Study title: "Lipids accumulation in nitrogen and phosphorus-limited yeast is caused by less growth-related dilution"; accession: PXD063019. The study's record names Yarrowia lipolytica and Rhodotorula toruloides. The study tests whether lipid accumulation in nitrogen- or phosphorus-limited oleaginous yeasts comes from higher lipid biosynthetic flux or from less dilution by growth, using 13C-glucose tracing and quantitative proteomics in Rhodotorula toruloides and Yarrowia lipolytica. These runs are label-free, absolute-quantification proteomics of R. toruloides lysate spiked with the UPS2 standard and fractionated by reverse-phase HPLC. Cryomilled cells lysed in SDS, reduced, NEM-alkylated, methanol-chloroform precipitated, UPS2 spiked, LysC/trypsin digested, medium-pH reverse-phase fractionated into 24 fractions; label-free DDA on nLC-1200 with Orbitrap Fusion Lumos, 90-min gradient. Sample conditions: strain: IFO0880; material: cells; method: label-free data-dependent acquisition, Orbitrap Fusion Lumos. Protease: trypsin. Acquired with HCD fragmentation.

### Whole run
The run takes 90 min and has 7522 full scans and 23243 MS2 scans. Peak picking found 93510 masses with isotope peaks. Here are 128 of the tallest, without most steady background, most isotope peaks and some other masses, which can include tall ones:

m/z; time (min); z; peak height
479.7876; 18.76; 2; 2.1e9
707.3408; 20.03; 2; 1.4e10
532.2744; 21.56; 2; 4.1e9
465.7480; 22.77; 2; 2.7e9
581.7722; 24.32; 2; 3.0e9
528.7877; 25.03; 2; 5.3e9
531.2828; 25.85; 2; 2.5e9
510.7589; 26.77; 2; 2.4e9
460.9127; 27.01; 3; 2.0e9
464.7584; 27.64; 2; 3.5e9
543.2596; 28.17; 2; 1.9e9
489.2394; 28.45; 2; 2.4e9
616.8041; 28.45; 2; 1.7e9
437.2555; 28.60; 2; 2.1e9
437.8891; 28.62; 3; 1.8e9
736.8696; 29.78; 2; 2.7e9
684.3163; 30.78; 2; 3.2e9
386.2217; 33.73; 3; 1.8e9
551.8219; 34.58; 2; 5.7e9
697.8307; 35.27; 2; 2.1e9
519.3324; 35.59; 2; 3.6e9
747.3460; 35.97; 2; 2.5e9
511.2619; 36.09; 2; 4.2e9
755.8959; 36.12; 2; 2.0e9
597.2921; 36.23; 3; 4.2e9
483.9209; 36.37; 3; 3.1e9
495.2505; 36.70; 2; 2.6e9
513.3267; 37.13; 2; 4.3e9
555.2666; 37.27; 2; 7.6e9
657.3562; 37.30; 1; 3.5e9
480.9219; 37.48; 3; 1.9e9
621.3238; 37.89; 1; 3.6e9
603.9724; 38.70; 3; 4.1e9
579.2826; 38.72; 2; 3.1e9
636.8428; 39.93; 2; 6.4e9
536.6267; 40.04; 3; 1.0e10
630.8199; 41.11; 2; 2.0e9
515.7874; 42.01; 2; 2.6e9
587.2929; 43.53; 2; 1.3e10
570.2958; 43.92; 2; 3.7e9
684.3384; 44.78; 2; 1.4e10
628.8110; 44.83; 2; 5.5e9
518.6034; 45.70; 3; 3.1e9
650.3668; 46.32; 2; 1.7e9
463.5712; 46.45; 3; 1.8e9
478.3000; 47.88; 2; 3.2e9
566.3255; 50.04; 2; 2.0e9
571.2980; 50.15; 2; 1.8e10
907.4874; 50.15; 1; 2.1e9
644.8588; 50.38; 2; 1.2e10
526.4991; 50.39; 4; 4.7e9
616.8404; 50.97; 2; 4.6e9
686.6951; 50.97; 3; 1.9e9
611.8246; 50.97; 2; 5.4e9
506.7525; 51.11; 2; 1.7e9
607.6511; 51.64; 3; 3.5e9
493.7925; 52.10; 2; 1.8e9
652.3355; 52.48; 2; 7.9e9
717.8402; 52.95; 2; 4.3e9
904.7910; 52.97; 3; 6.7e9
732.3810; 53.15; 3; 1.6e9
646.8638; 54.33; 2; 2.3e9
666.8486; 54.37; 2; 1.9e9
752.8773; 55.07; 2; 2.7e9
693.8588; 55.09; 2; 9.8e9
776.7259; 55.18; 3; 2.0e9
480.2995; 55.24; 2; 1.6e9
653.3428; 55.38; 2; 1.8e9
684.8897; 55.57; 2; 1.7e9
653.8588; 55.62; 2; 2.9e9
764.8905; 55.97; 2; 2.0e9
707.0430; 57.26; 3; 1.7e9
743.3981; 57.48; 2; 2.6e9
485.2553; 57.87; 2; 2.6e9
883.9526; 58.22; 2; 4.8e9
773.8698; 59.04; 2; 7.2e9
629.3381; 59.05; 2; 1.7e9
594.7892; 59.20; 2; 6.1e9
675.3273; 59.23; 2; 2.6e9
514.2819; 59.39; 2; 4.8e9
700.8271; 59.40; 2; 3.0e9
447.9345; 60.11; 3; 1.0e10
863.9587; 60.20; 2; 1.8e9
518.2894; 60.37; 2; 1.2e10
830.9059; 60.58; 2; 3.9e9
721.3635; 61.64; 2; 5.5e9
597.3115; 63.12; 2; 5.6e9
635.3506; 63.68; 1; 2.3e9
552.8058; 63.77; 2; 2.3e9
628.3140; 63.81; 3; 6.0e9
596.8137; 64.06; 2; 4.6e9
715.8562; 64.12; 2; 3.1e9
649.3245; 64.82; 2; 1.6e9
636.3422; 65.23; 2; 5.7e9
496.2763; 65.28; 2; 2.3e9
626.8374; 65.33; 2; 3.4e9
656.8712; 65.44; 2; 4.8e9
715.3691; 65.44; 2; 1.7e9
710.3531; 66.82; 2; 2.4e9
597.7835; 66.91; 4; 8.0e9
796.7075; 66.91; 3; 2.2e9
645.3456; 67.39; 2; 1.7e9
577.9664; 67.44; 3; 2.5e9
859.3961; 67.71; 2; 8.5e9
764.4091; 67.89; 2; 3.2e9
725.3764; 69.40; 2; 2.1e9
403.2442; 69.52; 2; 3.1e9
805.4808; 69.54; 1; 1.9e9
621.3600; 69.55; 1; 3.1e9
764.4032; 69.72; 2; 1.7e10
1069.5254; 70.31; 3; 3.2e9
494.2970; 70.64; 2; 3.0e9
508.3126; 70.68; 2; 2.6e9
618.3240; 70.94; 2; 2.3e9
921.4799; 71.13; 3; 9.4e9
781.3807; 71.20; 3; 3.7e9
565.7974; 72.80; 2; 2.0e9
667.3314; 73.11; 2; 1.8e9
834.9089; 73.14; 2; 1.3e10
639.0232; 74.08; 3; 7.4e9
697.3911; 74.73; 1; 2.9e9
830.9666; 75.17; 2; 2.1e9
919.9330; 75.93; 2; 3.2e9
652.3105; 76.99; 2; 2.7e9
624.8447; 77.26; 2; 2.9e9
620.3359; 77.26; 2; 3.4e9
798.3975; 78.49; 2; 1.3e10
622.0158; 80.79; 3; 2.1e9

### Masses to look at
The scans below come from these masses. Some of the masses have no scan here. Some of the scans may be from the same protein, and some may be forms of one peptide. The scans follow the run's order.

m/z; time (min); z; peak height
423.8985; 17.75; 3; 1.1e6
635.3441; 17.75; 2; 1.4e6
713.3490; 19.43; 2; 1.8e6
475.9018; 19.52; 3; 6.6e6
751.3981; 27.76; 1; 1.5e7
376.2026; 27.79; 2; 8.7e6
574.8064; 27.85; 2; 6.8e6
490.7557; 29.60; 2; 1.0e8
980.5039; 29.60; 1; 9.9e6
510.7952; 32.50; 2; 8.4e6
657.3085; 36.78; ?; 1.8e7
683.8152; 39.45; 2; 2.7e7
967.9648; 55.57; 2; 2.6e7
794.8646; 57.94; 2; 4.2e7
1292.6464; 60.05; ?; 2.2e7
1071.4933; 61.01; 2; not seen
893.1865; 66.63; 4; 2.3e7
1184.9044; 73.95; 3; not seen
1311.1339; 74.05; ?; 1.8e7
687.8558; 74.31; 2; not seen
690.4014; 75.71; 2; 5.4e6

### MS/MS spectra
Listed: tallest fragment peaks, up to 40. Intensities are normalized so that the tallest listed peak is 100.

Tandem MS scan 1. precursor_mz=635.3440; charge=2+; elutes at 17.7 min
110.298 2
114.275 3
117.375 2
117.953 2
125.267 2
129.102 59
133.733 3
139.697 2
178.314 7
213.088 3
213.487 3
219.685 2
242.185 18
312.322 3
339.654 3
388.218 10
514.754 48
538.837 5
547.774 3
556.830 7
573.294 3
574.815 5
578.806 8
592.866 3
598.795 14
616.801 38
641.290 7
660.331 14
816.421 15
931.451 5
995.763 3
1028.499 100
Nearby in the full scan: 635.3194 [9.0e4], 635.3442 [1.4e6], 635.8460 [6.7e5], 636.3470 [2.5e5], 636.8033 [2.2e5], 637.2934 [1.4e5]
Assignments:
- 129.102: y1-H2O
- 213.088: internal-PD
- 242.185: b2
- 388.218: y4
- 514.754: y11^2+
- 573.294: y6
- 578.806: y12^2+
- 660.331: y7
- 816.421: y9
- 931.451: y10
- 1028.499: y11
Candidate sequences:
- LKPDGVSGQPSGK (prob. 99%)
Source protein: BY PROTMAP: gi|342319468|gb|EGU11416.1| Anaphase promoting complex subunit 1 [Rhodotorula glutinis ATCC 204091] (FGENESH: predicted gene_13.71, A0A0K3CPK3)

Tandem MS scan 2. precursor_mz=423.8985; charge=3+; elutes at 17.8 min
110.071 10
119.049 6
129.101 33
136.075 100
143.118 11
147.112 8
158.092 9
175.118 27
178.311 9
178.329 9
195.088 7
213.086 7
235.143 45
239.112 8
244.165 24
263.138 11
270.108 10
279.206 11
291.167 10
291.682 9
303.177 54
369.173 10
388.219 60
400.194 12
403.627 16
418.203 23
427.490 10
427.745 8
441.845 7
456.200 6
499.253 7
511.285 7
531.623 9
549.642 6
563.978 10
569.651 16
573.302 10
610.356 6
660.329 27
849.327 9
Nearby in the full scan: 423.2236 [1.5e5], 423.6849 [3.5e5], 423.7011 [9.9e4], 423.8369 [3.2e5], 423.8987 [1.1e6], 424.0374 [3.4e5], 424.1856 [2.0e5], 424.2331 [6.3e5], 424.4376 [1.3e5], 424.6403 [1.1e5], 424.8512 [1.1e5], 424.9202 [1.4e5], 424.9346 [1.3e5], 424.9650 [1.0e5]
The same neutral mass as scan 1, in a different charge state and at about the same time. The peaks in common include that scan's y4, y6 and y7.
Assignments:
- 129.101: y1-H2O
- 147.112: y1
- 270.108: internal-PDG
- 291.167: y3
- 388.219: y4
- 400.194: y9-NH3^2+
- 499.253: y5-NH3
- 511.285: b5
- 573.302: y6
- 610.356: b6
- 660.329: y7
Candidate sequences:
- LKPDGVSGQPSGK (prob. 95%)
Source protein: BY PROTMAP: gi|342319468|gb|EGU11416.1| Anaphase promoting complex subunit 1 [Rhodotorula glutinis ATCC 204091] (FGENESH: predicted gene_13.71, A0A0K3CPK3)

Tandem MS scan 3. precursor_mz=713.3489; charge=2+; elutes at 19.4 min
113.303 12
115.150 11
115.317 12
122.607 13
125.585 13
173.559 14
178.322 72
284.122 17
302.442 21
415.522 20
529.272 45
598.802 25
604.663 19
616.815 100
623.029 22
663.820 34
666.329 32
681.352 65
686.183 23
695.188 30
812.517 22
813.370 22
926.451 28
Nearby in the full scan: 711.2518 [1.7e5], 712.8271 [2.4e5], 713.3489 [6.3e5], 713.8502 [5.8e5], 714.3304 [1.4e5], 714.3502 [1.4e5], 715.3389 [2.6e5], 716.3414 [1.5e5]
Assignments:
- 284.122: b3-NH3
- 529.272: y4
- 663.820: y11^2+
- 666.329: y5
- 681.352: prec-CH4SO^2+
- 813.370: y6
- 926.451: y7
Candidate sequences:
- VNSAQLM[Oxidation]HPQER (prob. 90%)
Source protein: BY PROTMAP: gi|472585985|gb|EMS23527.1| acyl-CoA thioester hydrolase [Rhodosporidium toruloides NP11] gi|647395616|emb|CDR37178.1| RHTO0S02e11628g1_1 [Rhodosporidium toruloides] (FGENESH: predicted gene_1.82, A0A0K3CAP5)

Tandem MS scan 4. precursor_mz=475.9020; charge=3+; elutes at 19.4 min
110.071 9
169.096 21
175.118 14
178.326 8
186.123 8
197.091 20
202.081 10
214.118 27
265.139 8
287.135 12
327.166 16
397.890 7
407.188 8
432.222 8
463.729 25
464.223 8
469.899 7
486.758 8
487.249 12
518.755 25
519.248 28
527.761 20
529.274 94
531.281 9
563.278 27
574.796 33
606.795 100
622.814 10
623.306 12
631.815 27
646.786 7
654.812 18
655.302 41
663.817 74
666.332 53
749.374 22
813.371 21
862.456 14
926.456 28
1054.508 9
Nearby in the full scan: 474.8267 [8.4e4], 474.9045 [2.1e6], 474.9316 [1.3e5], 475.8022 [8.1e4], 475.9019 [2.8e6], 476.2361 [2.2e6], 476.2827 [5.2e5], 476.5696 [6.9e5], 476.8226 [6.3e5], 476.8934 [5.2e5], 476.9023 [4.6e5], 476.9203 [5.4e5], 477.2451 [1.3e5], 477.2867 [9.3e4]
Same neutral mass as scan 3, in a different charge state and at about the same time. Shared peaks include that scan's y4, y5, y6, y7 and y11^2+.
Assignments:
- 110.071: H immonium
- 175.118: y1
- 186.123: a2
- 197.091: b2-NH3
- 202.081: internal-NS
- 214.118: b2
- 265.139: y4^2+
- 287.135: y2-NH3
- 407.188: y6^2+
- 432.222: y3
- 463.729: y7^2+
- 469.899: prec-H2O^3+
- 518.755: y8-H2O^2+
- 519.248: y8-NH3^2+
- 527.761: y8^2+
- 529.274: y4
- 531.281: y9-CH4SO^2+
- 563.278: y9^2+
- 574.796: y10-CH4SO^2+
- 606.795: y10^2+
- 631.815: y11-CH4SO^2+
- 654.812: y11-H2O^2+
- 655.302: y11-NH3^2+
- 663.817: y11^2+
- 666.332: y5
- 749.374: y6-CH4SO
- 813.371: y6
- 862.456: y7-CH4SO
- 926.456: y7
- 1054.508: y8
Candidate sequences:
- VNSAQLM[Oxidation]HPQER (prob. 99%)
Source protein: BY PROTMAP: gi|472585985|gb|EMS23527.1| acyl-CoA thioester hydrolase [Rhodosporidium toruloides NP11] gi|647395616|emb|CDR37178.1| RHTO0S02e11628g1_1 [Rhodosporidium toruloides] (FGENESH: predicted gene_1.82, A0A0K3CAP5)

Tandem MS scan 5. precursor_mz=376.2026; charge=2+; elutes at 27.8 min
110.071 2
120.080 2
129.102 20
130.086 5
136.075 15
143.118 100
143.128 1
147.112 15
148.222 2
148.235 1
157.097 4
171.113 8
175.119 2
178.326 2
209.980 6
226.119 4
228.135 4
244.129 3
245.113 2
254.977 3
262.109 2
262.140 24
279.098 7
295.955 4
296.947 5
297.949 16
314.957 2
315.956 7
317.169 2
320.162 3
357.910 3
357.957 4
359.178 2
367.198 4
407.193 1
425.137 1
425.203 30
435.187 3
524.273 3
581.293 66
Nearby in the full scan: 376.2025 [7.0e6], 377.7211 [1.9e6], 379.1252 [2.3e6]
Assignments:
- 129.102: y1-H2O
- 130.086: y1-NH3
- 136.075: Y immonium
- 143.118: a2
- 147.112: y1
- 157.097: internal-GV
- 171.113: b2
- 228.135: b3
- 244.129: y2-H2O
- 245.113: y2-NH3
- 262.140: y2
- 279.098: internal-YD
- 320.162: internal-GVY
- 367.198: prec-H2O^2+
- 407.193: y3-H2O
- 425.203: y3
- 435.187: internal-GVYD
- 524.273: y4
- 581.293: y5
Candidate sequences:
- GIGVYDK (prob. 99%)
Source protein: BY PROTMAP: gi|472585985|gb|EMS23527.1| acyl-CoA thioester hydrolase [Rhodosporidium toruloides NP11] gi|647395616|emb|CDR37178.1| RHTO0S02e11628g1_1 [Rhodosporidium toruloides] (FGENESH: predicted gene_1.82, A0A0K3CAP5)

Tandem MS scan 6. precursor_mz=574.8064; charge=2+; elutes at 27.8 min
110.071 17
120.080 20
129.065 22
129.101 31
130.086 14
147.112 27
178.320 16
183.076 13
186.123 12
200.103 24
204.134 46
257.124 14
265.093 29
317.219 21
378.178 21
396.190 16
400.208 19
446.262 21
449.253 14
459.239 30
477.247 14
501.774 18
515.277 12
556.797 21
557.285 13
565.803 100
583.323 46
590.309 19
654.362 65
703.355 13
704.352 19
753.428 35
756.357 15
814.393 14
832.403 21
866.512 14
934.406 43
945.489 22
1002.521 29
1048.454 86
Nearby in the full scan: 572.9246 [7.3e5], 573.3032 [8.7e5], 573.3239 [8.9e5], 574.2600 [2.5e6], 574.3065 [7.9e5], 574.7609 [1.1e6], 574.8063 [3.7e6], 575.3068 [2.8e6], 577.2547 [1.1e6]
Assignments:
- 110.071: H immonium
- 129.101: y1-H2O
- 130.086: y1-NH3
- 147.112: y1
- 186.123: y2-H2O
- 204.134: y2
- 265.093: b2-H2O
- 317.219: y3
- 378.178: b3-H2O
- 396.190: b3
- 446.262: y4
- 477.247: b4-H2O
- 501.774: y9-NH3^2+
- 565.803: prec-H2O^2+
- 583.323: y5
- 654.362: y6
- 703.355: b6
- 753.428: y7
- 814.393: b7-H2O
- 832.403: b7
- 866.512: y8
- 945.489: b8
Candidate sequences:
- EH[Oxidation]IVAHELGK (prob. 75%)
Source protein: protein-tyrosine-phosphatase (FGENESH: predicted gene_6.378, A0A0K3CGE1), if the peptide is right

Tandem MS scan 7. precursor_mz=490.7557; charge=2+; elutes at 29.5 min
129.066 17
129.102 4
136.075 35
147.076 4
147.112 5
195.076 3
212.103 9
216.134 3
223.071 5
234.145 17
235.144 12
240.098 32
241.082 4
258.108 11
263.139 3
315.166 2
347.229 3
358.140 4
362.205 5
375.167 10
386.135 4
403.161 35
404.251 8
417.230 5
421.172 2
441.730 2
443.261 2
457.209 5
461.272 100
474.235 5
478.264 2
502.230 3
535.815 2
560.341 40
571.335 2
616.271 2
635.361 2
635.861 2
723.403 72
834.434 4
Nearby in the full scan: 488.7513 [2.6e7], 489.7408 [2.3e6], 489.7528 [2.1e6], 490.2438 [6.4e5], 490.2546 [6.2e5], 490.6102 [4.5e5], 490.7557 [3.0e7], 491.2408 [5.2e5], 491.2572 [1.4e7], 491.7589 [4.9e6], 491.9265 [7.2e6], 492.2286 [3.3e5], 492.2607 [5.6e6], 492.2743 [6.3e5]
Assignments:
- 129.102: y1-H2O
- 136.075: Y immonium
- 147.112: y1
- 216.134: y2-H2O
- 234.145: y2
- 235.144: internal-YV-CO
- 240.098: b2-H2O
- 241.082: b2-NH3
- 258.108: b2
- 263.139: internal-YV
- 315.166: internal-GGLS
- 347.229: y3
- 362.205: y7^2+
- 403.161: b3-H2O
- 404.251: y4
- 417.230: y8-H2O^2+
- 421.172: b3
- 443.261: y5-H2O
- 461.272: y5
- 502.230: b4-H2O
- 560.341: y6
- 616.271: b6-H2O
- 723.403: y7
- 834.434: y8-NH3
Candidate sequences:
- EQYVGGLSK (prob. 99%)
Source protein: BY PROTMAP: gi|472585985|gb|EMS23527.1| acyl-CoA thioester hydrolase [Rhodosporidium toruloides NP11] gi|647395616|emb|CDR37178.1| RHTO0S02e11628g1_1 [Rhodosporidium toruloides] (FGENESH: predicted gene_1.82, A0A0K3CAP5)

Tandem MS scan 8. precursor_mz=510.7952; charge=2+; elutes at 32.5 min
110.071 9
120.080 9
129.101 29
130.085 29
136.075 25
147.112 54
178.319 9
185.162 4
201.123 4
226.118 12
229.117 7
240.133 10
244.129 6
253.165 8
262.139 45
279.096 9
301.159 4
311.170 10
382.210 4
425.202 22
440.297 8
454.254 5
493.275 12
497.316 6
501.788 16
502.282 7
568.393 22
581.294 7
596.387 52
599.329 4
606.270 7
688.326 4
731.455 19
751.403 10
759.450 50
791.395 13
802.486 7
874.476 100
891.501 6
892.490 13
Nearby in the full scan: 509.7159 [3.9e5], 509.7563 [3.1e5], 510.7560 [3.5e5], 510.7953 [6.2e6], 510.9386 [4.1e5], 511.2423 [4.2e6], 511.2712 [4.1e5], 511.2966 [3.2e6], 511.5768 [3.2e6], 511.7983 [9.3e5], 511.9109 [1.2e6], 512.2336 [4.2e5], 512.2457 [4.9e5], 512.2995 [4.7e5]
Compared with scan 5, this peptide measures about 269.19 Da heavier. The peaks in common include that scan's y1, y2, y3 and y5. Moved by the same mass: that scan's b2 to 440.297 (b4 here), b3 to 497.316 (b5 here).
Assignments:
- 129.101: y1-H2O
- 130.085: y1-NH3
- 136.075: Y immonium
- 147.112: y1
- 244.129: y2-H2O
- 253.165: b2-NH3
- 262.139: y2
- 279.096: internal-YD
- 425.202: y3
- 440.297: b4
- 454.254: y8^2+
- 497.316: b5
- 501.788: prec-H2O^2+
- 502.282: prec-NH3^2+
- 568.393: a6
- 581.294: y5
- 596.387: b6
- 731.455: a7
- 751.403: y7
- 759.450: b7
- 874.476: b8
Candidate sequences:
- LRGIGVYDK (prob. 99%)
Source protein: BY PROTMAP: gi|472585985|gb|EMS23527.1| acyl-CoA thioester hydrolase [Rhodosporidium toruloides NP11] gi|647395616|emb|CDR37178.1| RHTO0S02e11628g1_1 [Rhodosporidium toruloides] (FGENESH: predicted gene_1.82, A0A0K3CAP5)

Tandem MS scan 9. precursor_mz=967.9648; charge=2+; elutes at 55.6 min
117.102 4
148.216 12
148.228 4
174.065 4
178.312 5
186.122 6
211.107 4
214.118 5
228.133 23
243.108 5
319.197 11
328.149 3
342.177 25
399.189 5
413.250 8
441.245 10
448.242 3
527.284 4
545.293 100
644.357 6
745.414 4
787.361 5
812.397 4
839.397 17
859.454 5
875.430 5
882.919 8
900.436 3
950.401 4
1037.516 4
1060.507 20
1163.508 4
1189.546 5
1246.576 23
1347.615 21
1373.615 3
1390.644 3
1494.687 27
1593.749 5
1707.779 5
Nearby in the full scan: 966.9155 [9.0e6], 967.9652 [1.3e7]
Assignments: -
Candidate sequences: no peptide assigned

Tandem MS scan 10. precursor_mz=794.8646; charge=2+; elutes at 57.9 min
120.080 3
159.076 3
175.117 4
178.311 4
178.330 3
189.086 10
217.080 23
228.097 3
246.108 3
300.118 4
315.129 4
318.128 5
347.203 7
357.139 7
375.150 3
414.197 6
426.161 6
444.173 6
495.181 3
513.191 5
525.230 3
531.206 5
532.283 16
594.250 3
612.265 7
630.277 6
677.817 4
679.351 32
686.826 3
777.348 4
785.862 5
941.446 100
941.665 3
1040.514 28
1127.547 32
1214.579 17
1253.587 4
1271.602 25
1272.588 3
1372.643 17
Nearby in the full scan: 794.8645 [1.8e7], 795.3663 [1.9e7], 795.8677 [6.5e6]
Assignments:
- 120.080: F immonium
- 159.076: internal-TG
- 175.117: y1
- 189.086: a2
- 217.080: b2
- 228.097: internal-TGS-H2O
- 246.108: internal-TGS
- 300.118: b3-H2O
- 318.128: b3
- 347.203: y3
- 357.139: b4-H2O
- 375.150: b4
- 444.173: b5-H2O
- 531.206: b6-H2O
- 532.283: y5
- 630.277: b7-H2O
- 677.817: y13-H2O^2+
- 679.351: y6
- 686.826: y13^2+
- 785.862: prec-H2O^2+
- 941.446: y8
- 1040.514: y9
- 1127.547: y10
- 1214.579: y11
- 1253.587: y12-H2O
- 1271.602: y12
- 1372.643: y13
Candidate sequences:
- SETGSSVFDFGQTAR (prob. 99%)
Source protein: BY PROTMAP: gi|342319468|gb|EGU11416.1| Anaphase promoting complex subunit 1 [Rhodotorula glutinis ATCC 204091] (FGENESH: predicted gene_13.71, A0A0K3CPK3)

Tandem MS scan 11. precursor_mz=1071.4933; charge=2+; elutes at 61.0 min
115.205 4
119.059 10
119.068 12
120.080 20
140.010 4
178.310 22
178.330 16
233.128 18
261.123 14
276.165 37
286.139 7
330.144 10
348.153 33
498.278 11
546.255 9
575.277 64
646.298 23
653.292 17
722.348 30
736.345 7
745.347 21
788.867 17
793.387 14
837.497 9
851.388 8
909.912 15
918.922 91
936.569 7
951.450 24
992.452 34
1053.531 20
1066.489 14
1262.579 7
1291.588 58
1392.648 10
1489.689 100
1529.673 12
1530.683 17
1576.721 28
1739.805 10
Assignments:
- 120.080: F immonium
- 233.128: internal-PY-CO
- 261.123: internal-PY
- 276.165: y2
- 286.139: internal-SPT
- 330.144: internal-PYS-H2O
- 348.153: internal-PYS
- 546.255: internal-PYSPT
- 575.277: y5
- 646.298: y12^2+
- 653.292: b6
- 722.348: y6
- 736.345: y14-H2O^2+
- 745.347: y14^2+
- 788.867: y15^2+
- 793.387: y7
- 851.388: b8
- 909.912: y17-H2O^2+
- 918.922: y17^2+
- 951.450: y9
- 992.452: y18^2+
- 1066.489: y10
- 1291.588: y12
- 1392.648: y13
- 1489.689: y14
- 1576.721: y15
- 1739.805: y16
Candidate sequences:
- SAFPYSPTPQDSAAFPSDTR (prob. 99%)
Source protein: non-specific serine/threonine protein kinase (FGENESH: predicted gene_13.264, A0A0K3CNL3)

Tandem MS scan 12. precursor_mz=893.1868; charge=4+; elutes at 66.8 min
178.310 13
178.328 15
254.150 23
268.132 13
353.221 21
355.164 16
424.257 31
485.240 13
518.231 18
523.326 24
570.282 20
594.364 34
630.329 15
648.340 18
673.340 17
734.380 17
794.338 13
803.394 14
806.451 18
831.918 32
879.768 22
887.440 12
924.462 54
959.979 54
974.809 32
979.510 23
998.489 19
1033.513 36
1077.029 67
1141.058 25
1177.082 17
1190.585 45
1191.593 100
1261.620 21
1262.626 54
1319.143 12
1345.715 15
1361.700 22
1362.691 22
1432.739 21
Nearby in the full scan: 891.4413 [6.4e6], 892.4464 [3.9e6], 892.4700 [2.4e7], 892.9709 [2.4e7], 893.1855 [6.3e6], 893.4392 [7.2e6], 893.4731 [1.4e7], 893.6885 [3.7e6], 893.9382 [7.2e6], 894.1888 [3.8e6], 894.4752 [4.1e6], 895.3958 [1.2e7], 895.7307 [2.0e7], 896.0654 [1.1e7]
Assignments:
- 355.164: b4-NH3
- 485.240: internal-PSTAQ
- 518.231: b5-NH3
- 630.329: b6-H2O
- 648.340: b6
- 734.380: y6
- 831.918: y14^2+
- 879.768: y24^3+
- 887.440: y15-NH3^2+
- 924.462: y16^2+
- 959.979: y17^2+
- 974.809: y27^3+
- 998.489: y8
- 1033.513: y18^2+
- 1077.029: y19^2+
- 1141.058: y20^2+
- 1190.585: prec^3+
- 1261.620: y23-H2O^2+
- 1319.143: y24^2+
Candidate sequences:
- QSVGYLPTSPSTAQSFAGQGPYPHLYTPHPMPR (prob. 90%)
Source protein: non-specific serine/threonine protein kinase (FGENESH: predicted gene_13.264, A0A0K3CNL3)

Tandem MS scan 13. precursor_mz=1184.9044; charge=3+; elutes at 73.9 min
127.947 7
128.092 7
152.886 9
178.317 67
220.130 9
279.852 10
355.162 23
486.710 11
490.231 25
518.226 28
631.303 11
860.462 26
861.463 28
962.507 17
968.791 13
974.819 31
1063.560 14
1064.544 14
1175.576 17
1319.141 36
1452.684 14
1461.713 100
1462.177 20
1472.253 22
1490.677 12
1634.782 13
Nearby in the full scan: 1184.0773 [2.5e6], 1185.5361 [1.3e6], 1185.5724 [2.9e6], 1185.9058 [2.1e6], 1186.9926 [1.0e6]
Assignments:
- 355.162: b4
- 490.231: a5
- 518.226: b5
- 631.303: b6
- 1319.141: y24^2+
- 1452.684: y27-H2O^2+
- 1461.713: y27^2+
- 1634.782: b16
Candidate sequences:
- [Gln->pyro-Glu]-QSVGYLPTSPSTAQSFAGQGPYPHLYTPHPMPR (prob. 60%)
Source protein: non-specific serine/threonine protein kinase (FGENESH: predicted gene_13.264, A0A0K3CNL3), if the peptide is right

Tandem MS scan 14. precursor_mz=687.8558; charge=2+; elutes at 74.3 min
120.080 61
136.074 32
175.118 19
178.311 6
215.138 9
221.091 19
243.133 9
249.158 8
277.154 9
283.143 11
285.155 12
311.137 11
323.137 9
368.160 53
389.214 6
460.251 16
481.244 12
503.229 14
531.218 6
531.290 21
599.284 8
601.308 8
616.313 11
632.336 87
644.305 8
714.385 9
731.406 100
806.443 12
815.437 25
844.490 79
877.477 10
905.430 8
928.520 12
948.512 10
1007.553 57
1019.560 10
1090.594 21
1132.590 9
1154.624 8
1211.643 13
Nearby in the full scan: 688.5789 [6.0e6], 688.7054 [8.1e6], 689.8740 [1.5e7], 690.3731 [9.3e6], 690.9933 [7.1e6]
Assignments:
- 120.080: F immonium
- 136.074: Y immonium
- 175.118: y1
- 221.091: b2
- 249.158: internal-YL-CO
- 277.154: internal-YL
- 283.143: internal-FY-CO
- 311.137: internal-FY
- 368.160: b3
- 389.214: y3
- 460.251: y4
- 481.244: internal-GFYL
- 503.229: a4
- 531.218: b4
- 531.290: y5
- 616.313: a5
- 632.336: y6
- 644.305: b5
- 714.385: y7-NH3
- 731.406: y7
- 844.490: y8
- 1007.553: y9
- 1154.624: y10
- 1211.643: y11
Candidate sequences:
- YGFYLVTAAVDR (prob. 99%)
Source protein: BY PROTMAP: gi|472585985|gb|EMS23527.1| acyl-CoA thioester hydrolase [Rhodosporidium toruloides NP11] gi|647395616|emb|CDR37178.1| RHTO0S02e11628g1_1 [Rhodosporidium toruloides] (FGENESH: predicted gene_1.82, A0A0K3CAP5)

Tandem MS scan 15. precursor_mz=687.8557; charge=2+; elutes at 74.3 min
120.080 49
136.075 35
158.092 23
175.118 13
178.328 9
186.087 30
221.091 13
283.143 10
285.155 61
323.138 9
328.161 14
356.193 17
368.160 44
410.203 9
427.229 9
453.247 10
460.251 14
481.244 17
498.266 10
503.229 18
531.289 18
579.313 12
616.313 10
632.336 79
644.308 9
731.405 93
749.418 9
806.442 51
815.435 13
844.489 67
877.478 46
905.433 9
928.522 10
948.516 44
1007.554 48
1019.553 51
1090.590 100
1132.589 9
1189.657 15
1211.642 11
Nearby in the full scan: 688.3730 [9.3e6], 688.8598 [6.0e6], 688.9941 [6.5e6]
The same precursor as scan 14 and at about the same time. Shared peaks include that scan's y1, y4, y5, y6, y7, y8, y9 and y11.
Assignments:
- 120.080: F immonium
- 136.075: Y immonium
- 158.092: y1-NH3
- 175.118: y1
- 221.091: b2
- 368.160: b3
- 460.251: y4
- 481.244: internal-GFYL
- 531.289: y5
- 616.313: a5
- 632.336: y6
- 644.308: b5
- 731.405: y7
- 844.489: y8
- 1007.554: y9
- 1211.642: y11
Candidate sequences:
- YGFYLVTAAVDR (prob. 99%)
Source protein: BY PROTMAP: gi|472585985|gb|EMS23527.1| acyl-CoA thioester hydrolase [Rhodosporidium toruloides NP11] gi|647395616|emb|CDR37178.1| RHTO0S02e11628g1_1 [Rhodosporidium toruloides] (FGENESH: predicted gene_1.82, A0A0K3CAP5)

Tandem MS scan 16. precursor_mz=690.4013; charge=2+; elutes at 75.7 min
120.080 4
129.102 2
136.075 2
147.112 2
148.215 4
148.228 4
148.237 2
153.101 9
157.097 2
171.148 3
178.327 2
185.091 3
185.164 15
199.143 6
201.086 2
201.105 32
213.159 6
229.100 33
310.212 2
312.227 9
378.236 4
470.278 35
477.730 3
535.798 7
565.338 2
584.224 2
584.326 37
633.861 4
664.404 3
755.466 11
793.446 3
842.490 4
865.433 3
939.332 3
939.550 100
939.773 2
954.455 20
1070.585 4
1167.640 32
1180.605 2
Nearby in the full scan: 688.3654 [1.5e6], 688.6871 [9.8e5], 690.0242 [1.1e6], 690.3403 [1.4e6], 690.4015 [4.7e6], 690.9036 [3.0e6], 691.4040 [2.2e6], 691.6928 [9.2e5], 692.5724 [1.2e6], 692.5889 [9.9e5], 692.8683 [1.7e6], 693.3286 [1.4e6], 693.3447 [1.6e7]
Assignments:
- 129.102: y1-H2O
- 147.112: y1
- 157.097: internal-PS-CO
- 185.091: internal-PS
- 185.164: a2
- 201.105: internal-PM-CO
- 213.159: b2
- 229.100: internal-PM
- 310.212: b3
- 378.236: y7^2+
- 470.278: y9^2+
- 535.798: y10^2+
- 584.326: y11^2+
- 633.861: y12^2+
- 755.466: y7
- 842.490: y8
- 939.550: y9
- 1070.585: y10
- 1167.640: y11
Candidate sequences:
- IVPMPSPVALVEK (prob. 99%)
Source protein: BY PROTMAP: gi|342319468|gb|EGU11416.1| Anaphase promoting complex subunit 1 [Rhodotorula glutinis ATCC 204091] (FGENESH: predicted gene_13.71, A0A0K3CPK3)

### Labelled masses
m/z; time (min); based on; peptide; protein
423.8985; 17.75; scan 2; LKPDGVSGQPSGK; BY PROTMAP: gi|342319468|gb|EGU11416.1| Anaphase promoting complex subunit 1 [Rhodotorula glutinis ATCC 204091] (A0A0K3CPK3)
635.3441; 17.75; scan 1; LKPDGVSGQPSGK; BY PROTMAP: gi|342319468|gb|EGU11416.1| Anaphase promoting complex subunit 1 [Rhodotorula glutinis ATCC 204091] (A0A0K3CPK3)
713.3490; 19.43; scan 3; VNSAQLM[Oxidation]HPQER; BY PROTMAP: gi|472585985|gb|EMS23527.1| acyl-CoA thioester hydrolase [Rhodosporidium toruloides NP11] gi|647395616|emb|CDR37178.1| RHTO0S02e11628g1_1 [Rhodosporidium toruloides] (A0A0K3CAP5)
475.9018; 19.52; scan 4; VNSAQLM[Oxidation]HPQER; BY PROTMAP: gi|472585985|gb|EMS23527.1| acyl-CoA thioester hydrolase [Rhodosporidium toruloides NP11] gi|647395616|emb|CDR37178.1| RHTO0S02e11628g1_1 [Rhodosporidium toruloides] (A0A0K3CAP5)
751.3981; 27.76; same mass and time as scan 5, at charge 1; GIGVYDK; BY PROTMAP: gi|472585985|gb|EMS23527.1| acyl-CoA thioester hydrolase [Rhodosporidium toruloides NP11] gi|647395616|emb|CDR37178.1| RHTO0S02e11628g1_1 [Rhodosporidium toruloides] (A0A0K3CAP5)
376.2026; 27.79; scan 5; GIGVYDK; BY PROTMAP: gi|472585985|gb|EMS23527.1| acyl-CoA thioester hydrolase [Rhodosporidium toruloides NP11] gi|647395616|emb|CDR37178.1| RHTO0S02e11628g1_1 [Rhodosporidium toruloides] (A0A0K3CAP5)
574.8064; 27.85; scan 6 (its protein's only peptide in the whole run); EH[Oxidation]IVAHELGK (uncertain); protein-tyrosine-phosphatase (A0A0K3CGE1), if the peptide is right (rests on one peptide)
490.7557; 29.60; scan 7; EQYVGGLSK; BY PROTMAP: gi|472585985|gb|EMS23527.1| acyl-CoA thioester hydrolase [Rhodosporidium toruloides NP11] gi|647395616|emb|CDR37178.1| RHTO0S02e11628g1_1 [Rhodosporidium toruloides] (A0A0K3CAP5)
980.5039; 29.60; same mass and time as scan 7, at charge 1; EQYVGGLSK; BY PROTMAP: gi|472585985|gb|EMS23527.1| acyl-CoA thioester hydrolase [Rhodosporidium toruloides NP11] gi|647395616|emb|CDR37178.1| RHTO0S02e11628g1_1 [Rhodosporidium toruloides] (A0A0K3CAP5)
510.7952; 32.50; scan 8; LRGIGVYDK; BY PROTMAP: gi|472585985|gb|EMS23527.1| acyl-CoA thioester hydrolase [Rhodosporidium toruloides NP11] gi|647395616|emb|CDR37178.1| RHTO0S02e11628g1_1 [Rhodosporidium toruloides] (A0A0K3CAP5)
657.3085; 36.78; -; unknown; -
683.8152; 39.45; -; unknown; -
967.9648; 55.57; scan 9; unknown; -
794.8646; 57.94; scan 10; SETGSSVFDFGQTAR; BY PROTMAP: gi|342319468|gb|EGU11416.1| Anaphase promoting complex subunit 1 [Rhodotorula glutinis ATCC 204091] (A0A0K3CPK3)
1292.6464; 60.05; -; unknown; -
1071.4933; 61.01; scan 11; SAFPYSPTPQDSAAFPSDTR; non-specific serine/threonine protein kinase (A0A0K3CNL3)
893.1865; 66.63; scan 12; QSVGYLPTSPSTAQSFAGQGPYPHLYTPHPMPR; non-specific serine/threonine protein kinase (A0A0K3CNL3)
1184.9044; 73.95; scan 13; [Gln->pyro-Glu]-QSVGYLPTSPSTAQSFAGQGPYPHLYTPHPMPR (uncertain); non-specific serine/threonine protein kinase (A0A0K3CNL3), if the peptide is right
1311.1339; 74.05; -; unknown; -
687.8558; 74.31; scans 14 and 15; YGFYLVTAAVDR; BY PROTMAP: gi|472585985|gb|EMS23527.1| acyl-CoA thioester hydrolase [Rhodosporidium toruloides NP11] gi|647395616|emb|CDR37178.1| RHTO0S02e11628g1_1 [Rhodosporidium toruloides] (A0A0K3CAP5)
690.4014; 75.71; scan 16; IVPMPSPVALVEK; BY PROTMAP: gi|342319468|gb|EGU11416.1| Anaphase promoting complex subunit 1 [Rhodotorula glutinis ATCC 204091] (A0A0K3CPK3)

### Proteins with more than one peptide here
- Scans 1, 2, 10 and 16: 3 peptides of BY PROTMAP: gi|342319468|gb|EGU11416.1| Anaphase promoting complex subunit 1 [Rhodotorula glutinis ATCC 204091] (FGENESH: predicted gene_13.71, A0A0K3CPK3). These scans cover residues 1234-1246, 1752-1764 and 1842-1856 of its 2117 residues.
- Scans 3, 4, 5, 7, 8, 14 and 15: 5 peptides of BY PROTMAP: gi|472585985|gb|EMS23527.1| acyl-CoA thioester hydrolase [Rhodosporidium toruloides NP11] gi|647395616|emb|CDR37178.1| RHTO0S02e11628g1_1 [Rhodosporidium toruloides] (FGENESH: predicted gene_1.82, A0A0K3CAP5). These scans cover residues 103-111, 154-162, 197-208 and 352-363 of its 500 residues.
- Scans 11 and 12: 2 peptides of non-specific serine/threonine protein kinase (FGENESH: predicted gene_13.264, A0A0K3CNL3). These scans cover residues 6-25 and 205-237 of its 1521 residues. Scan 13 may belong here too.